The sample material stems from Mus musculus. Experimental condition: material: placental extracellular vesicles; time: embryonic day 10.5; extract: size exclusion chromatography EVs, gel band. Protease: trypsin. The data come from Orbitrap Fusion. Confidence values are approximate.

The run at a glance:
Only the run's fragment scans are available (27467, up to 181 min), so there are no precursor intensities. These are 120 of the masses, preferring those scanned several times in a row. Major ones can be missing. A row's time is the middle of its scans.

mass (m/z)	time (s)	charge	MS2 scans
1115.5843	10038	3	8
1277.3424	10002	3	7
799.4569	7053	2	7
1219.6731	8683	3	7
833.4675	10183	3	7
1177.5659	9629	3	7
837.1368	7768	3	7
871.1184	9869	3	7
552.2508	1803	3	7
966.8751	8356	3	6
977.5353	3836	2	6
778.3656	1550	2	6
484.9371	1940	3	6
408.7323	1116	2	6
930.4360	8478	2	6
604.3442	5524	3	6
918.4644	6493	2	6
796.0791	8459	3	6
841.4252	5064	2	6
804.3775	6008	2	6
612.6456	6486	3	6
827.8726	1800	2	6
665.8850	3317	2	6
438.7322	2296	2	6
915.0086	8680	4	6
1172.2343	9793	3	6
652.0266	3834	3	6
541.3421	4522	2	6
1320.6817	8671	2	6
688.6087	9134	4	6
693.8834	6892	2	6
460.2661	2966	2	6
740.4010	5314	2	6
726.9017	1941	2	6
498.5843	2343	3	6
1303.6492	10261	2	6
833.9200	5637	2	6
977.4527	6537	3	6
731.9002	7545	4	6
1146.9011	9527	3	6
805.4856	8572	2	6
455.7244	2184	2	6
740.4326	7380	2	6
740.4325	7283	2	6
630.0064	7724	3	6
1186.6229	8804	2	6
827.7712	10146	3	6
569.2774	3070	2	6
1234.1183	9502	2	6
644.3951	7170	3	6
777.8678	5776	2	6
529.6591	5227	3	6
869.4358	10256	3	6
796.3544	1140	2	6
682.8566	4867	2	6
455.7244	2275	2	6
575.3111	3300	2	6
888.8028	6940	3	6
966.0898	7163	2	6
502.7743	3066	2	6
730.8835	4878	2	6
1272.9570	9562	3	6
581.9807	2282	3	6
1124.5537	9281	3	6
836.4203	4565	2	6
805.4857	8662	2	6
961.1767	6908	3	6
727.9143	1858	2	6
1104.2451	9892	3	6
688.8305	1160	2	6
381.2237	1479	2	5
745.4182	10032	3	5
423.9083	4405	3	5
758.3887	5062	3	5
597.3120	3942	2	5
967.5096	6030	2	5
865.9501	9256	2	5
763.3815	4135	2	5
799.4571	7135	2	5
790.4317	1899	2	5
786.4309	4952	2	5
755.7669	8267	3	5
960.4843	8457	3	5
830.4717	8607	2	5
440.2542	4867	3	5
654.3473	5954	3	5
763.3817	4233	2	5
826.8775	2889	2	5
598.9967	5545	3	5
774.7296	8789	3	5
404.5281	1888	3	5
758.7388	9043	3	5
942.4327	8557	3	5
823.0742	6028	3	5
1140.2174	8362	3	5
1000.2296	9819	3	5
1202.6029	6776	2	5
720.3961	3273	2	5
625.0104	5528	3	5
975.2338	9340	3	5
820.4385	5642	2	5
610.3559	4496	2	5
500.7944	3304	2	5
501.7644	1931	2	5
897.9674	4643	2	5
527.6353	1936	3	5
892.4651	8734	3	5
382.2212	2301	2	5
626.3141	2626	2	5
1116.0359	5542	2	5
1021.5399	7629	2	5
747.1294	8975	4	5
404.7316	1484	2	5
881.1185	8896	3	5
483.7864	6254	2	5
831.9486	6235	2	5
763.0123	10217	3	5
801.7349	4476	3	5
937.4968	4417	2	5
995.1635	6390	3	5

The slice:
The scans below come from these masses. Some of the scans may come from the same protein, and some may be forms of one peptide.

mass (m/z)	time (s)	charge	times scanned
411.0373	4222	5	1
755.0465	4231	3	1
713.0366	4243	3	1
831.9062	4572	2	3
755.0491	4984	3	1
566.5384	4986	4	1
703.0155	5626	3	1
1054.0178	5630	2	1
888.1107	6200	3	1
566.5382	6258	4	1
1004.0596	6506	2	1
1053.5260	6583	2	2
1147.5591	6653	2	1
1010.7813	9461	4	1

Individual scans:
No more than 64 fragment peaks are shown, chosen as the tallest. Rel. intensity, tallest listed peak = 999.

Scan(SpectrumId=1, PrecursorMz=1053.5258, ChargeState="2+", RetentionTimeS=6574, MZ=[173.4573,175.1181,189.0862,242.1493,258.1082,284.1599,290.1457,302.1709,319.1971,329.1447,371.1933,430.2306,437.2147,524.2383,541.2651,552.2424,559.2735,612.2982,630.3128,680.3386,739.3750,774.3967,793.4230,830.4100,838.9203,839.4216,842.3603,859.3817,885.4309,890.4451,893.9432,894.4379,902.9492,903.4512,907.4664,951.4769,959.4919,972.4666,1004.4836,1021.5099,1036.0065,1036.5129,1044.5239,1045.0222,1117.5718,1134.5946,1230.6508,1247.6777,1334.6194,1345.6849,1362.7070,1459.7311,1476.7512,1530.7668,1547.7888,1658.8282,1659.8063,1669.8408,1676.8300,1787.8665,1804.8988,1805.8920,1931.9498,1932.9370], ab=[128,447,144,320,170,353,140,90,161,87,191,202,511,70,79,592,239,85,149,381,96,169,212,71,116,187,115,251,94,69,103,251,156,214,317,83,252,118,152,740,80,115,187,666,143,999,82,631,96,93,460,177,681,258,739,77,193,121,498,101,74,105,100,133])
Assignment: STLQEANDILNNLKDFDR
P(correct): 0.99
What each peak is:
175.12,y1
290.15,y2
437.21,y3
552.24,y4
680.34,y5
793.42,y6
907.47,y7
1021.51,y8
1134.59,y9
1247.68,y10
1362.71,y11
1476.75,y12
1547.79,y13
774.40,y13^2
1676.83,y14
838.92,y14^2
1804.90,y15
902.95,y15^2
959.49,y16^2
189.09,b2
302.17,b3
430.23,b4
559.27,b5
630.31,b6
859.38,b8
972.47,b9
1669.84,b15
1931.95,b17
890.45,y7-17
1004.48,y8-17
1117.57,y9-17
1230.65,y10-17
1345.68,y11-17
1459.73,y12-17
1530.77,y13-17
1658.83,y14-18
1659.81,y14-17
830.41,y14-17^2
1787.87,y15-17
893.94,y15-18^2
894.44,y15-17^2
284.16,b3-18
541.27,b5-18
612.30,b6-18
842.36,b8-17
1044.52,precursor-18^2
1045.02,precursor-17^2
242.15,internal-LQ
258.11,internal-QE
329.14,internal-QEA
371.19,internal-LQE
839.42,y14^2 M+1
903.45,y15^2 M+1
1805.89,y15 M+1
1932.94,b17 M+1

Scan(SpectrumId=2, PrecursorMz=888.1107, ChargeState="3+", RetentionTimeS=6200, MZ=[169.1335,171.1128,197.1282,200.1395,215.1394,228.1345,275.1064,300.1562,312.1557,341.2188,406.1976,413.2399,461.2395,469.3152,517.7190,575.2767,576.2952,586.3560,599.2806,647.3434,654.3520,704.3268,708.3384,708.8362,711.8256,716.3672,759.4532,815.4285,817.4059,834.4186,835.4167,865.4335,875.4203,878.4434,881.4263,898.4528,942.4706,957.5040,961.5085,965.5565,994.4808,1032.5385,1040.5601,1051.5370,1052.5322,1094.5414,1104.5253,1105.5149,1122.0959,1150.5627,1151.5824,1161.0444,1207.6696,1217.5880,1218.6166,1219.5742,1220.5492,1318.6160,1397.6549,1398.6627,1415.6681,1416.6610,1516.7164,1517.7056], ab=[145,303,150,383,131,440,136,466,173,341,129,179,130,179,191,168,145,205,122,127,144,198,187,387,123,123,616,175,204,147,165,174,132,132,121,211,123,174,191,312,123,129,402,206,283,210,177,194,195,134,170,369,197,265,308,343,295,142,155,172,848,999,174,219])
Assignment: AVEIYASVAQLTPVDSEALENEANK selected as M+1
P(correct): 0.55
What each peak is:
461.24,y4
575.28,y5
704.33,y6
817.41,y7
1104.53,y10
1318.62,y12
1415.67,y13
708.34,y13^2
1516.72,y14
171.11,b2
300.16,b3
413.24,b4
576.30,b5
647.34,b6
1032.54,b10
1397.65,y13-18
1398.66,y13-17
716.37,b7-18
312.16,internal-PVD
406.20,internal-EIY
708.84,y13^2 M+1
1105.51,y10 M+1
1416.66,y13 M+1
1517.71,y14 M+1

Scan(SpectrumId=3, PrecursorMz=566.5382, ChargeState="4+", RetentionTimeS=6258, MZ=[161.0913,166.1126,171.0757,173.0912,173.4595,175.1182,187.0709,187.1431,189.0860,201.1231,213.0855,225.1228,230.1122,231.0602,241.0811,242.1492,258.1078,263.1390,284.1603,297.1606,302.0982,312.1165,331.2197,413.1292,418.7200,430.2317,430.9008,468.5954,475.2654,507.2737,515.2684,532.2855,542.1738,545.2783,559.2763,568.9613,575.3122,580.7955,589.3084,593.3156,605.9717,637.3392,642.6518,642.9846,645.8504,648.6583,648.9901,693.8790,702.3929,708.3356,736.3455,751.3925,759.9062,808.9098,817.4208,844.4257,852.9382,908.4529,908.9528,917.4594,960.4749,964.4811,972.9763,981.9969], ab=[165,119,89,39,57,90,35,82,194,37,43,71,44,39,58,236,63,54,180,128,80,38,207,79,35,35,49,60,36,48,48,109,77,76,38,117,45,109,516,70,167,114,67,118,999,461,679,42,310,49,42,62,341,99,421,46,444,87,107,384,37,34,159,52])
Assignment: STLQEAN[Deamidated]DILNNLKDFDRR
P(correct): 0.40
What each peak is:
175.12,y1
331.22,y2
166.11,y2^2
593.32,y4
297.16,y4^2
708.34,y5
418.72,y6^2
475.27,y7^2
532.29,y8^2
589.31,y9^2
645.85,y10^2
430.90,y10^3
702.39,y11^2
468.60,y11^3
759.91,y12^2
817.42,y13^2
545.28,y13^3
852.94,y14^2
568.96,y14^3
917.46,y15^2
189.09,b2
430.23,b4
559.28,b5
575.31,y4-18
580.80,y9-17^2
637.34,y10-17^2
693.88,y11-17^2
751.39,y12-17^2
808.91,y13-17^2
844.43,y14-17^2
908.45,y15-18^2
908.95,y15-17^2
972.98,y16-17^2
171.08,b2-18
284.16,b3-18
161.09,a2
187.07,internal-AN[Deamidated]
230.11,internal-QE-28
231.06,internal-N[Deamidated]D
242.15,internal-LQ
258.11,internal-QE
302.10,internal-AN[Deamidated]D

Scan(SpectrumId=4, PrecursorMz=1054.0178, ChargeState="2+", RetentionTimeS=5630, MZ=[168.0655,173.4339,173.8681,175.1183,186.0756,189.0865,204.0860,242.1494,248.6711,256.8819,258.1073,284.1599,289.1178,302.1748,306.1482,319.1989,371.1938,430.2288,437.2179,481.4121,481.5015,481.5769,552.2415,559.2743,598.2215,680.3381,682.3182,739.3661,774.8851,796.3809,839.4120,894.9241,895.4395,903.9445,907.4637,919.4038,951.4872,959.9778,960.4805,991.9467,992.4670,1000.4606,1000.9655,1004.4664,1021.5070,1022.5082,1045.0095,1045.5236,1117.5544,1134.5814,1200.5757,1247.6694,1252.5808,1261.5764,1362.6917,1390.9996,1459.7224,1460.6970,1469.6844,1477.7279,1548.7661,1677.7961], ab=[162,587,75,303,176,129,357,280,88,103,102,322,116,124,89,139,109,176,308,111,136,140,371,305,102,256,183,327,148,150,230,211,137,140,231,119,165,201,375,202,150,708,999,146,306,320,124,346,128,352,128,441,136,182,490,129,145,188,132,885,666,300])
Against scan 1, this peptide measures about 0.98 Da heavier. The peaks in common include that scan's y3, y4, y5, y7, y8, y9, y10 and y11. Shifted by that mass, divided by the ion's charge: scan 1's y12 to 1477.73, y13 to 1548.77, y13^2 to 774.89, y14 to 1677.80, y14^2 to 839.41.
Assignment: STLQEAN[Deamidated]DILNNLKDFDR
P(correct): 0.99
What each peak is:
175.12,y1
437.22,y3
552.24,y4
680.34,y5
907.46,y7
1021.51,y8
1134.58,y9
1247.67,y10
1362.69,y11
1477.73,y12
739.37,y12^2
1548.77,y13
774.89,y13^2
1677.80,y14
839.41,y14^2
959.98,y16^2
189.09,b2
302.17,b3
430.23,b4
559.27,b5
1200.58,b11
1004.47,y8-17
1117.55,y9-17
1459.72,y12-18
1460.70,y12-17
894.92,y15-17^2
284.16,b3-18
1045.01,precursor-18^2
242.15,internal-LQ
258.11,internal-QE
371.19,internal-LQE
895.44,y15-17^2 M+1
960.48,y16^2 M+1
1022.51,y8 M+1

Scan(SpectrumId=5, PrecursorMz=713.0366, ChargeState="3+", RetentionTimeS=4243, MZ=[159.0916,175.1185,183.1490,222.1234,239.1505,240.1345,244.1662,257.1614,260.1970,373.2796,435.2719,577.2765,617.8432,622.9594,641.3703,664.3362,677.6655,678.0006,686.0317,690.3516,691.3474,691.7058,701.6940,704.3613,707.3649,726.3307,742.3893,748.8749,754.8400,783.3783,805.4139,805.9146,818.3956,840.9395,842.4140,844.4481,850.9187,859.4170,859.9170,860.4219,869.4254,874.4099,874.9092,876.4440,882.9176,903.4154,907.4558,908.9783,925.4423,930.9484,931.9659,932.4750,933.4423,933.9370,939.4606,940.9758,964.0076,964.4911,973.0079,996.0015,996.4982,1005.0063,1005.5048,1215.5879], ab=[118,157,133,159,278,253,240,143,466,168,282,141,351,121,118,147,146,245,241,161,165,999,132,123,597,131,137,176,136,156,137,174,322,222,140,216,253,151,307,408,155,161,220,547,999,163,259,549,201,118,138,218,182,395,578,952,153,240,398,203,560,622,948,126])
Assignment: KQEAAIM[Oxidation]DYNRDIAEIIK
P(correct): 0.99
What each peak is:
260.20,y2
373.28,y3
617.84,y10^2
748.87,y12^2
805.41,y13^2
840.94,y14^2
876.44,y15^2
940.98,y16^2
1005.01,y17^2
257.16,b2
641.37,b6
903.42,b8
726.33,b12^2
818.40,b14^2
882.92,b15^2
939.46,b16^2
996.00,b17^2
844.45,y15-64^2
908.98,y16-64^2
931.97,y16-18^2
932.48,y16-17^2
973.01,y17-64^2
996.50,y17-17^2
239.15,b2-18
240.13,b2-17
874.41,b15-17^2
930.95,b16-17^2
691.71,precursor-64^3
707.36,precursor-17^3
805.91,y13^2 M+1
874.91,b15-17^2 M+1
1005.50,y17^2 M+1

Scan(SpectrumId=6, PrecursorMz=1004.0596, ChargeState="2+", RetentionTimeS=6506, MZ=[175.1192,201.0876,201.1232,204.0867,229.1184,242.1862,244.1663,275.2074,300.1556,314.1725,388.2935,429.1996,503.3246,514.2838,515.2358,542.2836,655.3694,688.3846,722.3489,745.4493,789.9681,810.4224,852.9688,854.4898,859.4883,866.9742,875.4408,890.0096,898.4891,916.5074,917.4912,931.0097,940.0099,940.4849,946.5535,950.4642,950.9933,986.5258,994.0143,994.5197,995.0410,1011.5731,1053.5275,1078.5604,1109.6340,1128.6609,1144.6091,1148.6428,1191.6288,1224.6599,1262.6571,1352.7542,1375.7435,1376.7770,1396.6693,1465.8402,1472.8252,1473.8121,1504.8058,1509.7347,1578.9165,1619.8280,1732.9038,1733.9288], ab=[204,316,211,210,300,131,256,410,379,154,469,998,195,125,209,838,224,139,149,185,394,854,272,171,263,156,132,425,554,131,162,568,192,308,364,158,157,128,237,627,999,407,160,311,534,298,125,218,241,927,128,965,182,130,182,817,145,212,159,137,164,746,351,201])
Assignment: DIAEIIKDIHNLEDIKK
P(correct): 0.99
What each peak is:
275.21,y2
388.29,y3
503.32,y4
745.45,y6
859.49,y7
1109.63,y9
1224.66,y10
1352.75,y11
1465.84,y12
1578.92,y13
789.97,y13^2
854.49,y14^2
890.01,y15^2
946.55,y16^2
229.12,b2
300.16,b3
429.20,b4
542.28,b5
655.37,b6
898.49,b8
1011.57,b9
1148.64,b10
1375.74,b12
688.38,b12^2
1504.81,b13
1619.83,b14
810.42,b14^2
1732.90,b15
866.97,b15^2
931.01,b16^2
201.12,a2
514.28,a5
201.09,internal-AE
242.19,internal-IK
314.17,internal-IAE
1733.93,b15 M+1

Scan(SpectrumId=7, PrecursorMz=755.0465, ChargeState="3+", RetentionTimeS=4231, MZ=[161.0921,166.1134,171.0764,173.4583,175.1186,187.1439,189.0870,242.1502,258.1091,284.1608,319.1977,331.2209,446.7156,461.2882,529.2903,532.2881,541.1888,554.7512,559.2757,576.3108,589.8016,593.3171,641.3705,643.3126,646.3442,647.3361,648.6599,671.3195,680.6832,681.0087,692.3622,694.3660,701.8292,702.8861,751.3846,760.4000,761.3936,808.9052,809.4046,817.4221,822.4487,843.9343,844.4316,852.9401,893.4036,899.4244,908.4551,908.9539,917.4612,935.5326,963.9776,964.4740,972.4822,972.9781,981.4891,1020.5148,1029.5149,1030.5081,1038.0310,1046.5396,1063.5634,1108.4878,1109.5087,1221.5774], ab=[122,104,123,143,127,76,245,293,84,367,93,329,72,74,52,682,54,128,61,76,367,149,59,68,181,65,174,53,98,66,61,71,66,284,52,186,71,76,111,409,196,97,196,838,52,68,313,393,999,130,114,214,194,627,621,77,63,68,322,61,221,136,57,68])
Relative to scan 4, this peptide measures about 156.10 Da heavier. Shared peaks include that scan's b2, b5 and y1. Shifted by that mass, divided by the ion's charge: scan 4's y3 to 593.32 (y4 here), y7 to 1063.56 (y8 here), y12^2 to 817.42 (y13^2 here), y13^2 to 852.94 (y14^2 here), y14^2 to 917.46 (y15^2 here).
Assignment: STLQEANDILN[Deamidated]NLKDFDRR
P(correct): 0.98
What each peak is:
175.12,y1
331.22,y2
166.11,y2^2
593.32,y4
1063.56,y8
532.29,y8^2
589.80,y9^2
646.34,y10^2
702.89,y11^2
760.40,y12^2
817.42,y13^2
852.94,y14^2
917.46,y15^2
981.49,y16^2
1038.03,y17^2
692.36,y17^3
189.09,b2
559.28,b5
1046.54,y8-17
694.37,y11-17^2
808.91,y13-17^2
843.93,y14-18^2
844.43,y14-17^2
908.46,y15-18^2
908.95,y15-17^2
972.98,y16-17^2
1029.51,y17-17^2
171.08,b2-18
284.16,b3-18
161.09,a2
242.15,internal-LQ
258.11,internal-QE
809.40,y13-17^2 M+1

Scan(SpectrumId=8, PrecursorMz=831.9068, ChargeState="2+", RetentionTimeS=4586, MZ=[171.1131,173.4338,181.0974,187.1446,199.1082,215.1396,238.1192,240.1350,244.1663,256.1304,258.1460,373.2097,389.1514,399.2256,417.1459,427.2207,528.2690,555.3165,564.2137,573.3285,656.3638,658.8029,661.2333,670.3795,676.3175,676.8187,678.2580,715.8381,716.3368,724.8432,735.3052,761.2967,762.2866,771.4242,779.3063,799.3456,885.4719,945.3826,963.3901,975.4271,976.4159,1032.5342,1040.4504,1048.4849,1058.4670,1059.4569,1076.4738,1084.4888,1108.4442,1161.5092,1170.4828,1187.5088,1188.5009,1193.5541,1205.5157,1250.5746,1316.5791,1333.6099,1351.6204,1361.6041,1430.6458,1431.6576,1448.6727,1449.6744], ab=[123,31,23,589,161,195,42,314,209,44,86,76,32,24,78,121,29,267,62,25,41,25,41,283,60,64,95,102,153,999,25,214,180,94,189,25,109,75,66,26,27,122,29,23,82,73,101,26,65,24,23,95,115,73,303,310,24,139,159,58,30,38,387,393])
Assignment: TLPTGC[+58.0055]FNTPSIEKP
P(correct): 0.90
What each peak is:
244.17,y2
373.21,y3
573.33,y5
670.38,y6
771.42,y7
885.47,y8
1032.53,y9
1193.55,y10
1250.57,y11
1351.62,y12
676.32,y12^2
1448.67,y13
724.84,y13^2
215.14,b2
555.32,y5-18
1333.61,y12-18
1431.66,y13-17
715.84,y13-18^2
716.34,y13-17^2
975.43,b9-18
976.42,b9-17
187.14,a2
171.11,internal-PT-28
181.10,internal-PT-18
199.11,internal-PT
238.12,internal-PTG-18
240.14,internal-EK-18
256.13,internal-PTG
258.15,internal-EK
399.23,internal-TPSI
417.15,internal-PTGC[+58.0055]
427.22,internal-PSIE
564.21,internal-PTGC[+58.0055]F
678.26,internal-PTGC[+58.0055]FN
676.82,y12^2 M+1
1449.67,y13 M+1

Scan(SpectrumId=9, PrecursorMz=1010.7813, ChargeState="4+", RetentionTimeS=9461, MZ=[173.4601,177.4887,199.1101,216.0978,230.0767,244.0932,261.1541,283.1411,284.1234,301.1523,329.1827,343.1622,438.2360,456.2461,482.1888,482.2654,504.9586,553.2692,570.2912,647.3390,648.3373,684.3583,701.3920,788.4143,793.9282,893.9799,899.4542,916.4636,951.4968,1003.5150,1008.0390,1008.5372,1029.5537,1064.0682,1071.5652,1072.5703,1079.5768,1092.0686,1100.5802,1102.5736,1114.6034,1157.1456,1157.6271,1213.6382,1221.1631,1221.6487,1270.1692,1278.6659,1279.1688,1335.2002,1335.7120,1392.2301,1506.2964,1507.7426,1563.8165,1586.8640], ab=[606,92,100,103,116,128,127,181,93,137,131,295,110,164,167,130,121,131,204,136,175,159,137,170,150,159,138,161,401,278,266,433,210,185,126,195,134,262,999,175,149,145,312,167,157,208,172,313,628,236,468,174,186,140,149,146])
Assignment: NSVSSLLSQLNNLLDQ[Deamidated]LGQLDTVDLNKLNEIEGSLNK
P(correct): 0.30
Runners-up: NSVSSLLSQLNN[Deamidated]LLDQLGQLDTVDLNKLNEIEGSLNK 0.25; NSVSSLLSQLN[Deamidated]NLLDQLGQLDTVDLNKLNEIEGSLNK 0.25; NSVSSLLSQLNNLLDQLGQ[Deamidated]LDTVDLNKLNEIEGSLNK 0.05
Same sequence; the site is what is uncertain.
What each peak is, taking the likeliest candidate:
261.15,y2
647.34,y6
1003.52,y9
1586.86,y14
793.93,y14^2
893.98,y16^2
951.50,y17^2
1008.04,y18^2
1100.58,y20^2
1157.15,y21^2
1221.65,y22^2
1279.17,y23^2
1335.71,y24^2
1392.23,y25^2
1506.30,y27^2
301.15,b3
701.39,b7
788.41,b8
916.46,b9
1029.55,b10
1092.07,y20-17^2
1270.17,y23-18^2
283.14,b3-18
284.12,b3-17
570.29,b6-18
684.36,b7-17
899.45,b9-17
216.10,internal-SQ
244.09,internal-NE
329.18,internal-LSQ
343.16,internal-DLN
456.25,internal-NLLD
1008.54,y18^2 M+1

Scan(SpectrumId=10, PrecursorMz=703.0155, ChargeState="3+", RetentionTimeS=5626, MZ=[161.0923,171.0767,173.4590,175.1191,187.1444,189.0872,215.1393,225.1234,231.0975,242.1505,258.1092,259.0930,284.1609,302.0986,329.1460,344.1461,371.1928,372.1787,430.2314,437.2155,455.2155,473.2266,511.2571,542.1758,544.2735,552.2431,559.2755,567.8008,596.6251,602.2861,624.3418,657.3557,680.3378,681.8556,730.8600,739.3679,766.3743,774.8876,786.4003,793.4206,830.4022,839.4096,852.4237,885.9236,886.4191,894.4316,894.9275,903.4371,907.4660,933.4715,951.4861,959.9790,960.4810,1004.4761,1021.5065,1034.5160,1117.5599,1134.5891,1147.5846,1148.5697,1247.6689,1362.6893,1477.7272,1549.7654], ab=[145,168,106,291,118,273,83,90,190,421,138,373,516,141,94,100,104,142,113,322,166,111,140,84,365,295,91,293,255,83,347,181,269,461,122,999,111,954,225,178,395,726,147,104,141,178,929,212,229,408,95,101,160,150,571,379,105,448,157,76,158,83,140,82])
The same neutral mass as scan 4, at another charge and at about the same time. Shared peaks include that scan's y8, y9, y10, y12, y12^2, y13^2, y14^2 and y16^2.
Assignment: STLQEAN[Deamidated]DILNNLKDFDR
P(correct): 0.99
What each peak is:
175.12,y1
437.22,y3
552.24,y4
680.34,y5
793.42,y6
907.47,y7
1021.51,y8
511.26,y8^2
1134.59,y9
567.80,y9^2
1247.67,y10
624.34,y10^2
681.86,y11^2
1477.73,y12
739.37,y12^2
774.89,y13^2
839.41,y14^2
903.44,y15^2
959.98,y16^2
189.09,b2
430.23,b4
559.28,b5
1004.48,y8-17
1117.56,y9-17
730.86,y12-17^2
766.37,y13-17^2
830.40,y14-18^2
894.43,y15-18^2
894.93,y15-17^2
171.08,b2-18
284.16,b3-18
161.09,a2
187.14,internal-TL-28
215.14,internal-TL
242.15,internal-LQ
258.11,internal-QE
302.10,internal-AN[Deamidated]D
329.15,internal-QEA
344.15,internal-N[Deamidated]DI
371.19,internal-LQE
960.48,y16^2 M+1

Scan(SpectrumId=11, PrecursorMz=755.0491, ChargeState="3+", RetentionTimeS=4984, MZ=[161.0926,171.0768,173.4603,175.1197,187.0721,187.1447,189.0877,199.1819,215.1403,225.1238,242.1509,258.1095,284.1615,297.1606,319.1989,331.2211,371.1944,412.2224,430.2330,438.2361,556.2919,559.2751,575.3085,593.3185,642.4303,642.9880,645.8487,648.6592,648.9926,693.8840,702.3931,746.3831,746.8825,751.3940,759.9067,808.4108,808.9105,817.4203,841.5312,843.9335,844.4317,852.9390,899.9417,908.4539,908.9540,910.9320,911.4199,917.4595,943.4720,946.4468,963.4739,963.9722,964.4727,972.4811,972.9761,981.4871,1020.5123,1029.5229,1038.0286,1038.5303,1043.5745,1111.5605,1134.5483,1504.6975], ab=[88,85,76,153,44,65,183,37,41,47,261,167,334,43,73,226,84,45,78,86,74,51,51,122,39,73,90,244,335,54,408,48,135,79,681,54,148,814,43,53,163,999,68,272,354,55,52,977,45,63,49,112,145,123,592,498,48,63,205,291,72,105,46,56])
The same precursor as scan 7, but 13 min later. A modification may sit on another residue here, which would move the fragments between the two sites. Shared peaks include that scan's y1, y2, y4, y13^2, y14^2, y15^2, y16^2 and y17^2.
Assignment: STLQEAN[Deamidated]DILNNLKDFDRR
P(correct): 0.99
What each peak is:
175.12,y1
331.22,y2
593.32,y4
297.16,y4^2
645.85,y10^2
702.39,y11^2
759.91,y12^2
817.42,y13^2
852.94,y14^2
917.46,y15^2
981.49,y16^2
1038.03,y17^2
189.09,b2
430.23,b4
559.28,b5
575.31,y4-18
693.88,y11-17^2
751.39,y12-17^2
808.41,y13-18^2
808.91,y13-17^2
843.93,y14-18^2
844.43,y14-17^2
908.45,y15-18^2
908.95,y15-17^2
972.48,y16-18^2
972.98,y16-17^2
1029.52,y17-17^2
171.08,b2-18
284.16,b3-18
412.22,b4-18
161.09,a2
187.07,internal-AN[Deamidated]
187.14,internal-TL-28
215.14,internal-TL
242.15,internal-LQ
258.11,internal-QE
371.19,internal-LQE
1038.53,y17^2 M+1

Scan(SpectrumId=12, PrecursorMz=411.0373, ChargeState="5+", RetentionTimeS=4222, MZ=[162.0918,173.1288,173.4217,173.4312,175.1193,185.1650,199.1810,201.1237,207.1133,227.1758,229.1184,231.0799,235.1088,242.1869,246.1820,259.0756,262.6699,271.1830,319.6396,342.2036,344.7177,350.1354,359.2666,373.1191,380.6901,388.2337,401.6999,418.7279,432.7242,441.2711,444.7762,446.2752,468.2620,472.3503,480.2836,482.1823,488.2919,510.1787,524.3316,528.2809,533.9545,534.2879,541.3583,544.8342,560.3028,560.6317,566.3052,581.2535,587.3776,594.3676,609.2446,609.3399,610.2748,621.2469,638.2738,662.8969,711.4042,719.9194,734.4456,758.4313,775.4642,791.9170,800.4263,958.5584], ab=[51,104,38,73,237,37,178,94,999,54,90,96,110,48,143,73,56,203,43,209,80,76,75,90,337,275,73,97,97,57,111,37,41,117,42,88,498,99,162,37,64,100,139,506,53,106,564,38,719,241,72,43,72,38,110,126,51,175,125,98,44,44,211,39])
Assignment: IIKPC[+58.0055]NHVLSLSFPIRR
P(correct): 0.90
What each peak is:
175.12,y1
541.36,y4
271.18,y4^2
344.72,y5^2
775.46,y6
388.23,y6^2
444.78,y7^2
488.29,y8^2
544.83,y9^2
594.37,y10^2
662.90,y11^2
719.92,y12^2
480.28,y12^3
800.43,y13^2
533.95,y13^3
566.31,y14^3
227.18,b2
432.72,b7^2
524.33,y4-17
262.67,y4-17^2
758.43,y6-17
958.56,y8-17
711.40,y12-17^2
791.92,y13-17^2
199.18,a2
173.13,internal-LS-28
201.12,internal-LS
207.11,internal-SF-28
231.08,internal-PC[+58.0055]-28
235.11,internal-SF
242.19,internal-IK
259.08,internal-PC[+58.0055]
373.12,internal-PC[+58.0055]N
510.18,internal-PC[+58.0055]NH
609.24,internal-PC[+58.0055]NHV
534.29,y13^3 M+1

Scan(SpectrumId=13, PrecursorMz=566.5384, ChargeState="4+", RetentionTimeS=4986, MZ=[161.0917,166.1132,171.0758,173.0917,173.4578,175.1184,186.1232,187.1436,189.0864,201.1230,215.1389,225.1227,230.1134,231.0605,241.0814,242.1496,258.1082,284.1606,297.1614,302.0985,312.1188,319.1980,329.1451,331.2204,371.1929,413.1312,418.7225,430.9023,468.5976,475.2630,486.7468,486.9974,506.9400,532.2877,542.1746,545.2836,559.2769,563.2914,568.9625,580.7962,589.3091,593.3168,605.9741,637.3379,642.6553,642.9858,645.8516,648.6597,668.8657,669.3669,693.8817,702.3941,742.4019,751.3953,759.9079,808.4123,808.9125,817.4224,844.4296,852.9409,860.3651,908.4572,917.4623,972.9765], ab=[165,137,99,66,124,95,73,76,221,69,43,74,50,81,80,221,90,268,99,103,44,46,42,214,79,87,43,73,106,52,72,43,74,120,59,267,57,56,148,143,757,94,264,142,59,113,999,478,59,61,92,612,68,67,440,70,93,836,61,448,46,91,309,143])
Assignment: no confident match

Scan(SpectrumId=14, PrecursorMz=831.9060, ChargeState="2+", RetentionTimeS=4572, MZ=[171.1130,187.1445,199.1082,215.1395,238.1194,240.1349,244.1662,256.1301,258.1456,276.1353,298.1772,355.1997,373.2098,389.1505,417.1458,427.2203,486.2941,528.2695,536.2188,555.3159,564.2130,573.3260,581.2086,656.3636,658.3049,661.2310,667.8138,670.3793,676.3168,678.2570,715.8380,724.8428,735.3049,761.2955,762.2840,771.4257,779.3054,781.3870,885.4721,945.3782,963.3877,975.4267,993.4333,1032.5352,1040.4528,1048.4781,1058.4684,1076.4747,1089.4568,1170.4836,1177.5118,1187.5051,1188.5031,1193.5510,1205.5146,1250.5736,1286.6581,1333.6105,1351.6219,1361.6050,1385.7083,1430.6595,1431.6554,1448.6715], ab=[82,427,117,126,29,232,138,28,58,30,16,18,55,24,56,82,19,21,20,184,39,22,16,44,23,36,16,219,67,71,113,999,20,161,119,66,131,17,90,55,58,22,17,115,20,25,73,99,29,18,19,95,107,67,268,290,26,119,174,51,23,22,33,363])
The same precursor as scan 8 and at about the same time. Shared peaks include scan 8's y8, y9, y10, y11, y12, y12^2, y13 and y13^2.
Assignment: TLPTGC[+58.0055]FNTPSIEKP
P(correct): 0.90
What each peak is:
244.17,y2
373.21,y3
486.29,y4
573.33,y5
670.38,y6
771.43,y7
885.47,y8
1032.54,y9
1193.55,y10
1250.57,y11
1351.62,y12
676.32,y12^2
1448.67,y13
724.84,y13^2
781.39,y14^2
215.14,b2
993.43,b9
1177.51,b11
355.20,y3-18
555.32,y5-18
1333.61,y12-18
1430.66,y13-18
1431.66,y13-17
715.84,y13-18^2
975.43,b9-18
187.14,a2
171.11,internal-PT-28
199.11,internal-PT
238.12,internal-PTG-18
240.13,internal-EK-18
256.13,internal-PTG
258.15,internal-EK
298.18,internal-PSI
417.15,internal-PTGC[+58.0055]
427.22,internal-PSIE
564.21,internal-PTGC[+58.0055]F
678.26,internal-PTGC[+58.0055]FN

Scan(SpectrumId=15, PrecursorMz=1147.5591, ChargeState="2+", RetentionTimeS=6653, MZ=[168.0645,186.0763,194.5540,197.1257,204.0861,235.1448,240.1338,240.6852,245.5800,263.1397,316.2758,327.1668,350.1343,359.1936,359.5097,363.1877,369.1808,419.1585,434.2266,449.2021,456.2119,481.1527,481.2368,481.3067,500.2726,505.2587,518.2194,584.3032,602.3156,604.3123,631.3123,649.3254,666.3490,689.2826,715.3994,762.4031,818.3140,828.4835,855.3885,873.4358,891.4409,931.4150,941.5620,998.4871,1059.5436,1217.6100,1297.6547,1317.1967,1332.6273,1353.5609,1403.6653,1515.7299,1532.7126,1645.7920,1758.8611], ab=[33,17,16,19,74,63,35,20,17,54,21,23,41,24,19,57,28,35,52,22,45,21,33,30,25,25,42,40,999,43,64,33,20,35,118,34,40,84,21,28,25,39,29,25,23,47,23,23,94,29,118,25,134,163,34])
Assignment: VYEGSILEADC[+58.0055]DILIPAASEK
P(correct): 0.90
What each peak is:
363.19,y3
434.23,y4
505.26,y5
602.32,y6
715.40,y7
828.48,y8
941.56,y9
1217.61,y11
1332.63,y12
1403.67,y13
1532.71,y14
1645.79,y15
1758.86,y16
263.14,b2
449.20,b4
649.33,b6
762.40,b7
891.44,b8
1353.56,b12
584.30,y6-18
518.22,b5-18
631.31,b6-18
873.44,b8-18
235.14,a2
240.13,internal-PAA
327.17,internal-PAAS
350.13,internal-YEG
456.21,internal-PAASE

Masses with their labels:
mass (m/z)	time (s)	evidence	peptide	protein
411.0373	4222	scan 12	IIKPC[+58.0055]NHVLSLSFPIRR	Glud1
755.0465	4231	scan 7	STLQEANDILN[Deamidated]NLKDFDRR	Lamc1
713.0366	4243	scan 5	KQEAAIM[Oxidation]DYNRDIAEIIK	Lamc1
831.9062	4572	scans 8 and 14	TLPTGC[+58.0055]FNTPSIEKP	Lamc1
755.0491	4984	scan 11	STLQEAN[Deamidated]DILNNLKDFDRR	Lamc1
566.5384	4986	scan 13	unlabelled	-
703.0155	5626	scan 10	STLQEAN[Deamidated]DILNNLKDFDR	Lamc1
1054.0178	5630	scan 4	STLQEAN[Deamidated]DILNNLKDFDR	Lamc1
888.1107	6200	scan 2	AVEIYASVAQLTPVDSEALENEANK selected as M+1 (uncertain)	Lamc1, if the peptide is right
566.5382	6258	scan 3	STLQEAN[Deamidated]DILNNLKDFDRR (only a guess)	Lamc1, if the peptide is right
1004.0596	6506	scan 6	DIAEIIKDIHNLEDIKK	Lamc1
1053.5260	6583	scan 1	STLQEANDILNNLKDFDR	Lamc1
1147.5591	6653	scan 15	VYEGSILEADC[+58.0055]DILIPAASEK	Glud1
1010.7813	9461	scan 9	NSVSSLLSQLNNLLDQ[Deamidated]LGQLDTVDLNKLNEIEGSLNK (site uncertain)	Lamc1

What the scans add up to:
- Scans 1, 4, 5, 6, 7, 8, 9, 10, 11 and 14: 6 peptides of Laminin subunit gamma-1 (Lamc1, P02468). These scans cover residues 1356-1374, 1506-1542 and 1565-1607 of its 1607 residues. Scans 2 and 3 may belong here too.
- Scans 12 and 15: 2 peptides of Glutamate dehydrogenase 1, mitochondrial (Glud1, P26443). These scans cover residues 108-124 and 366-386 of its 558 residues.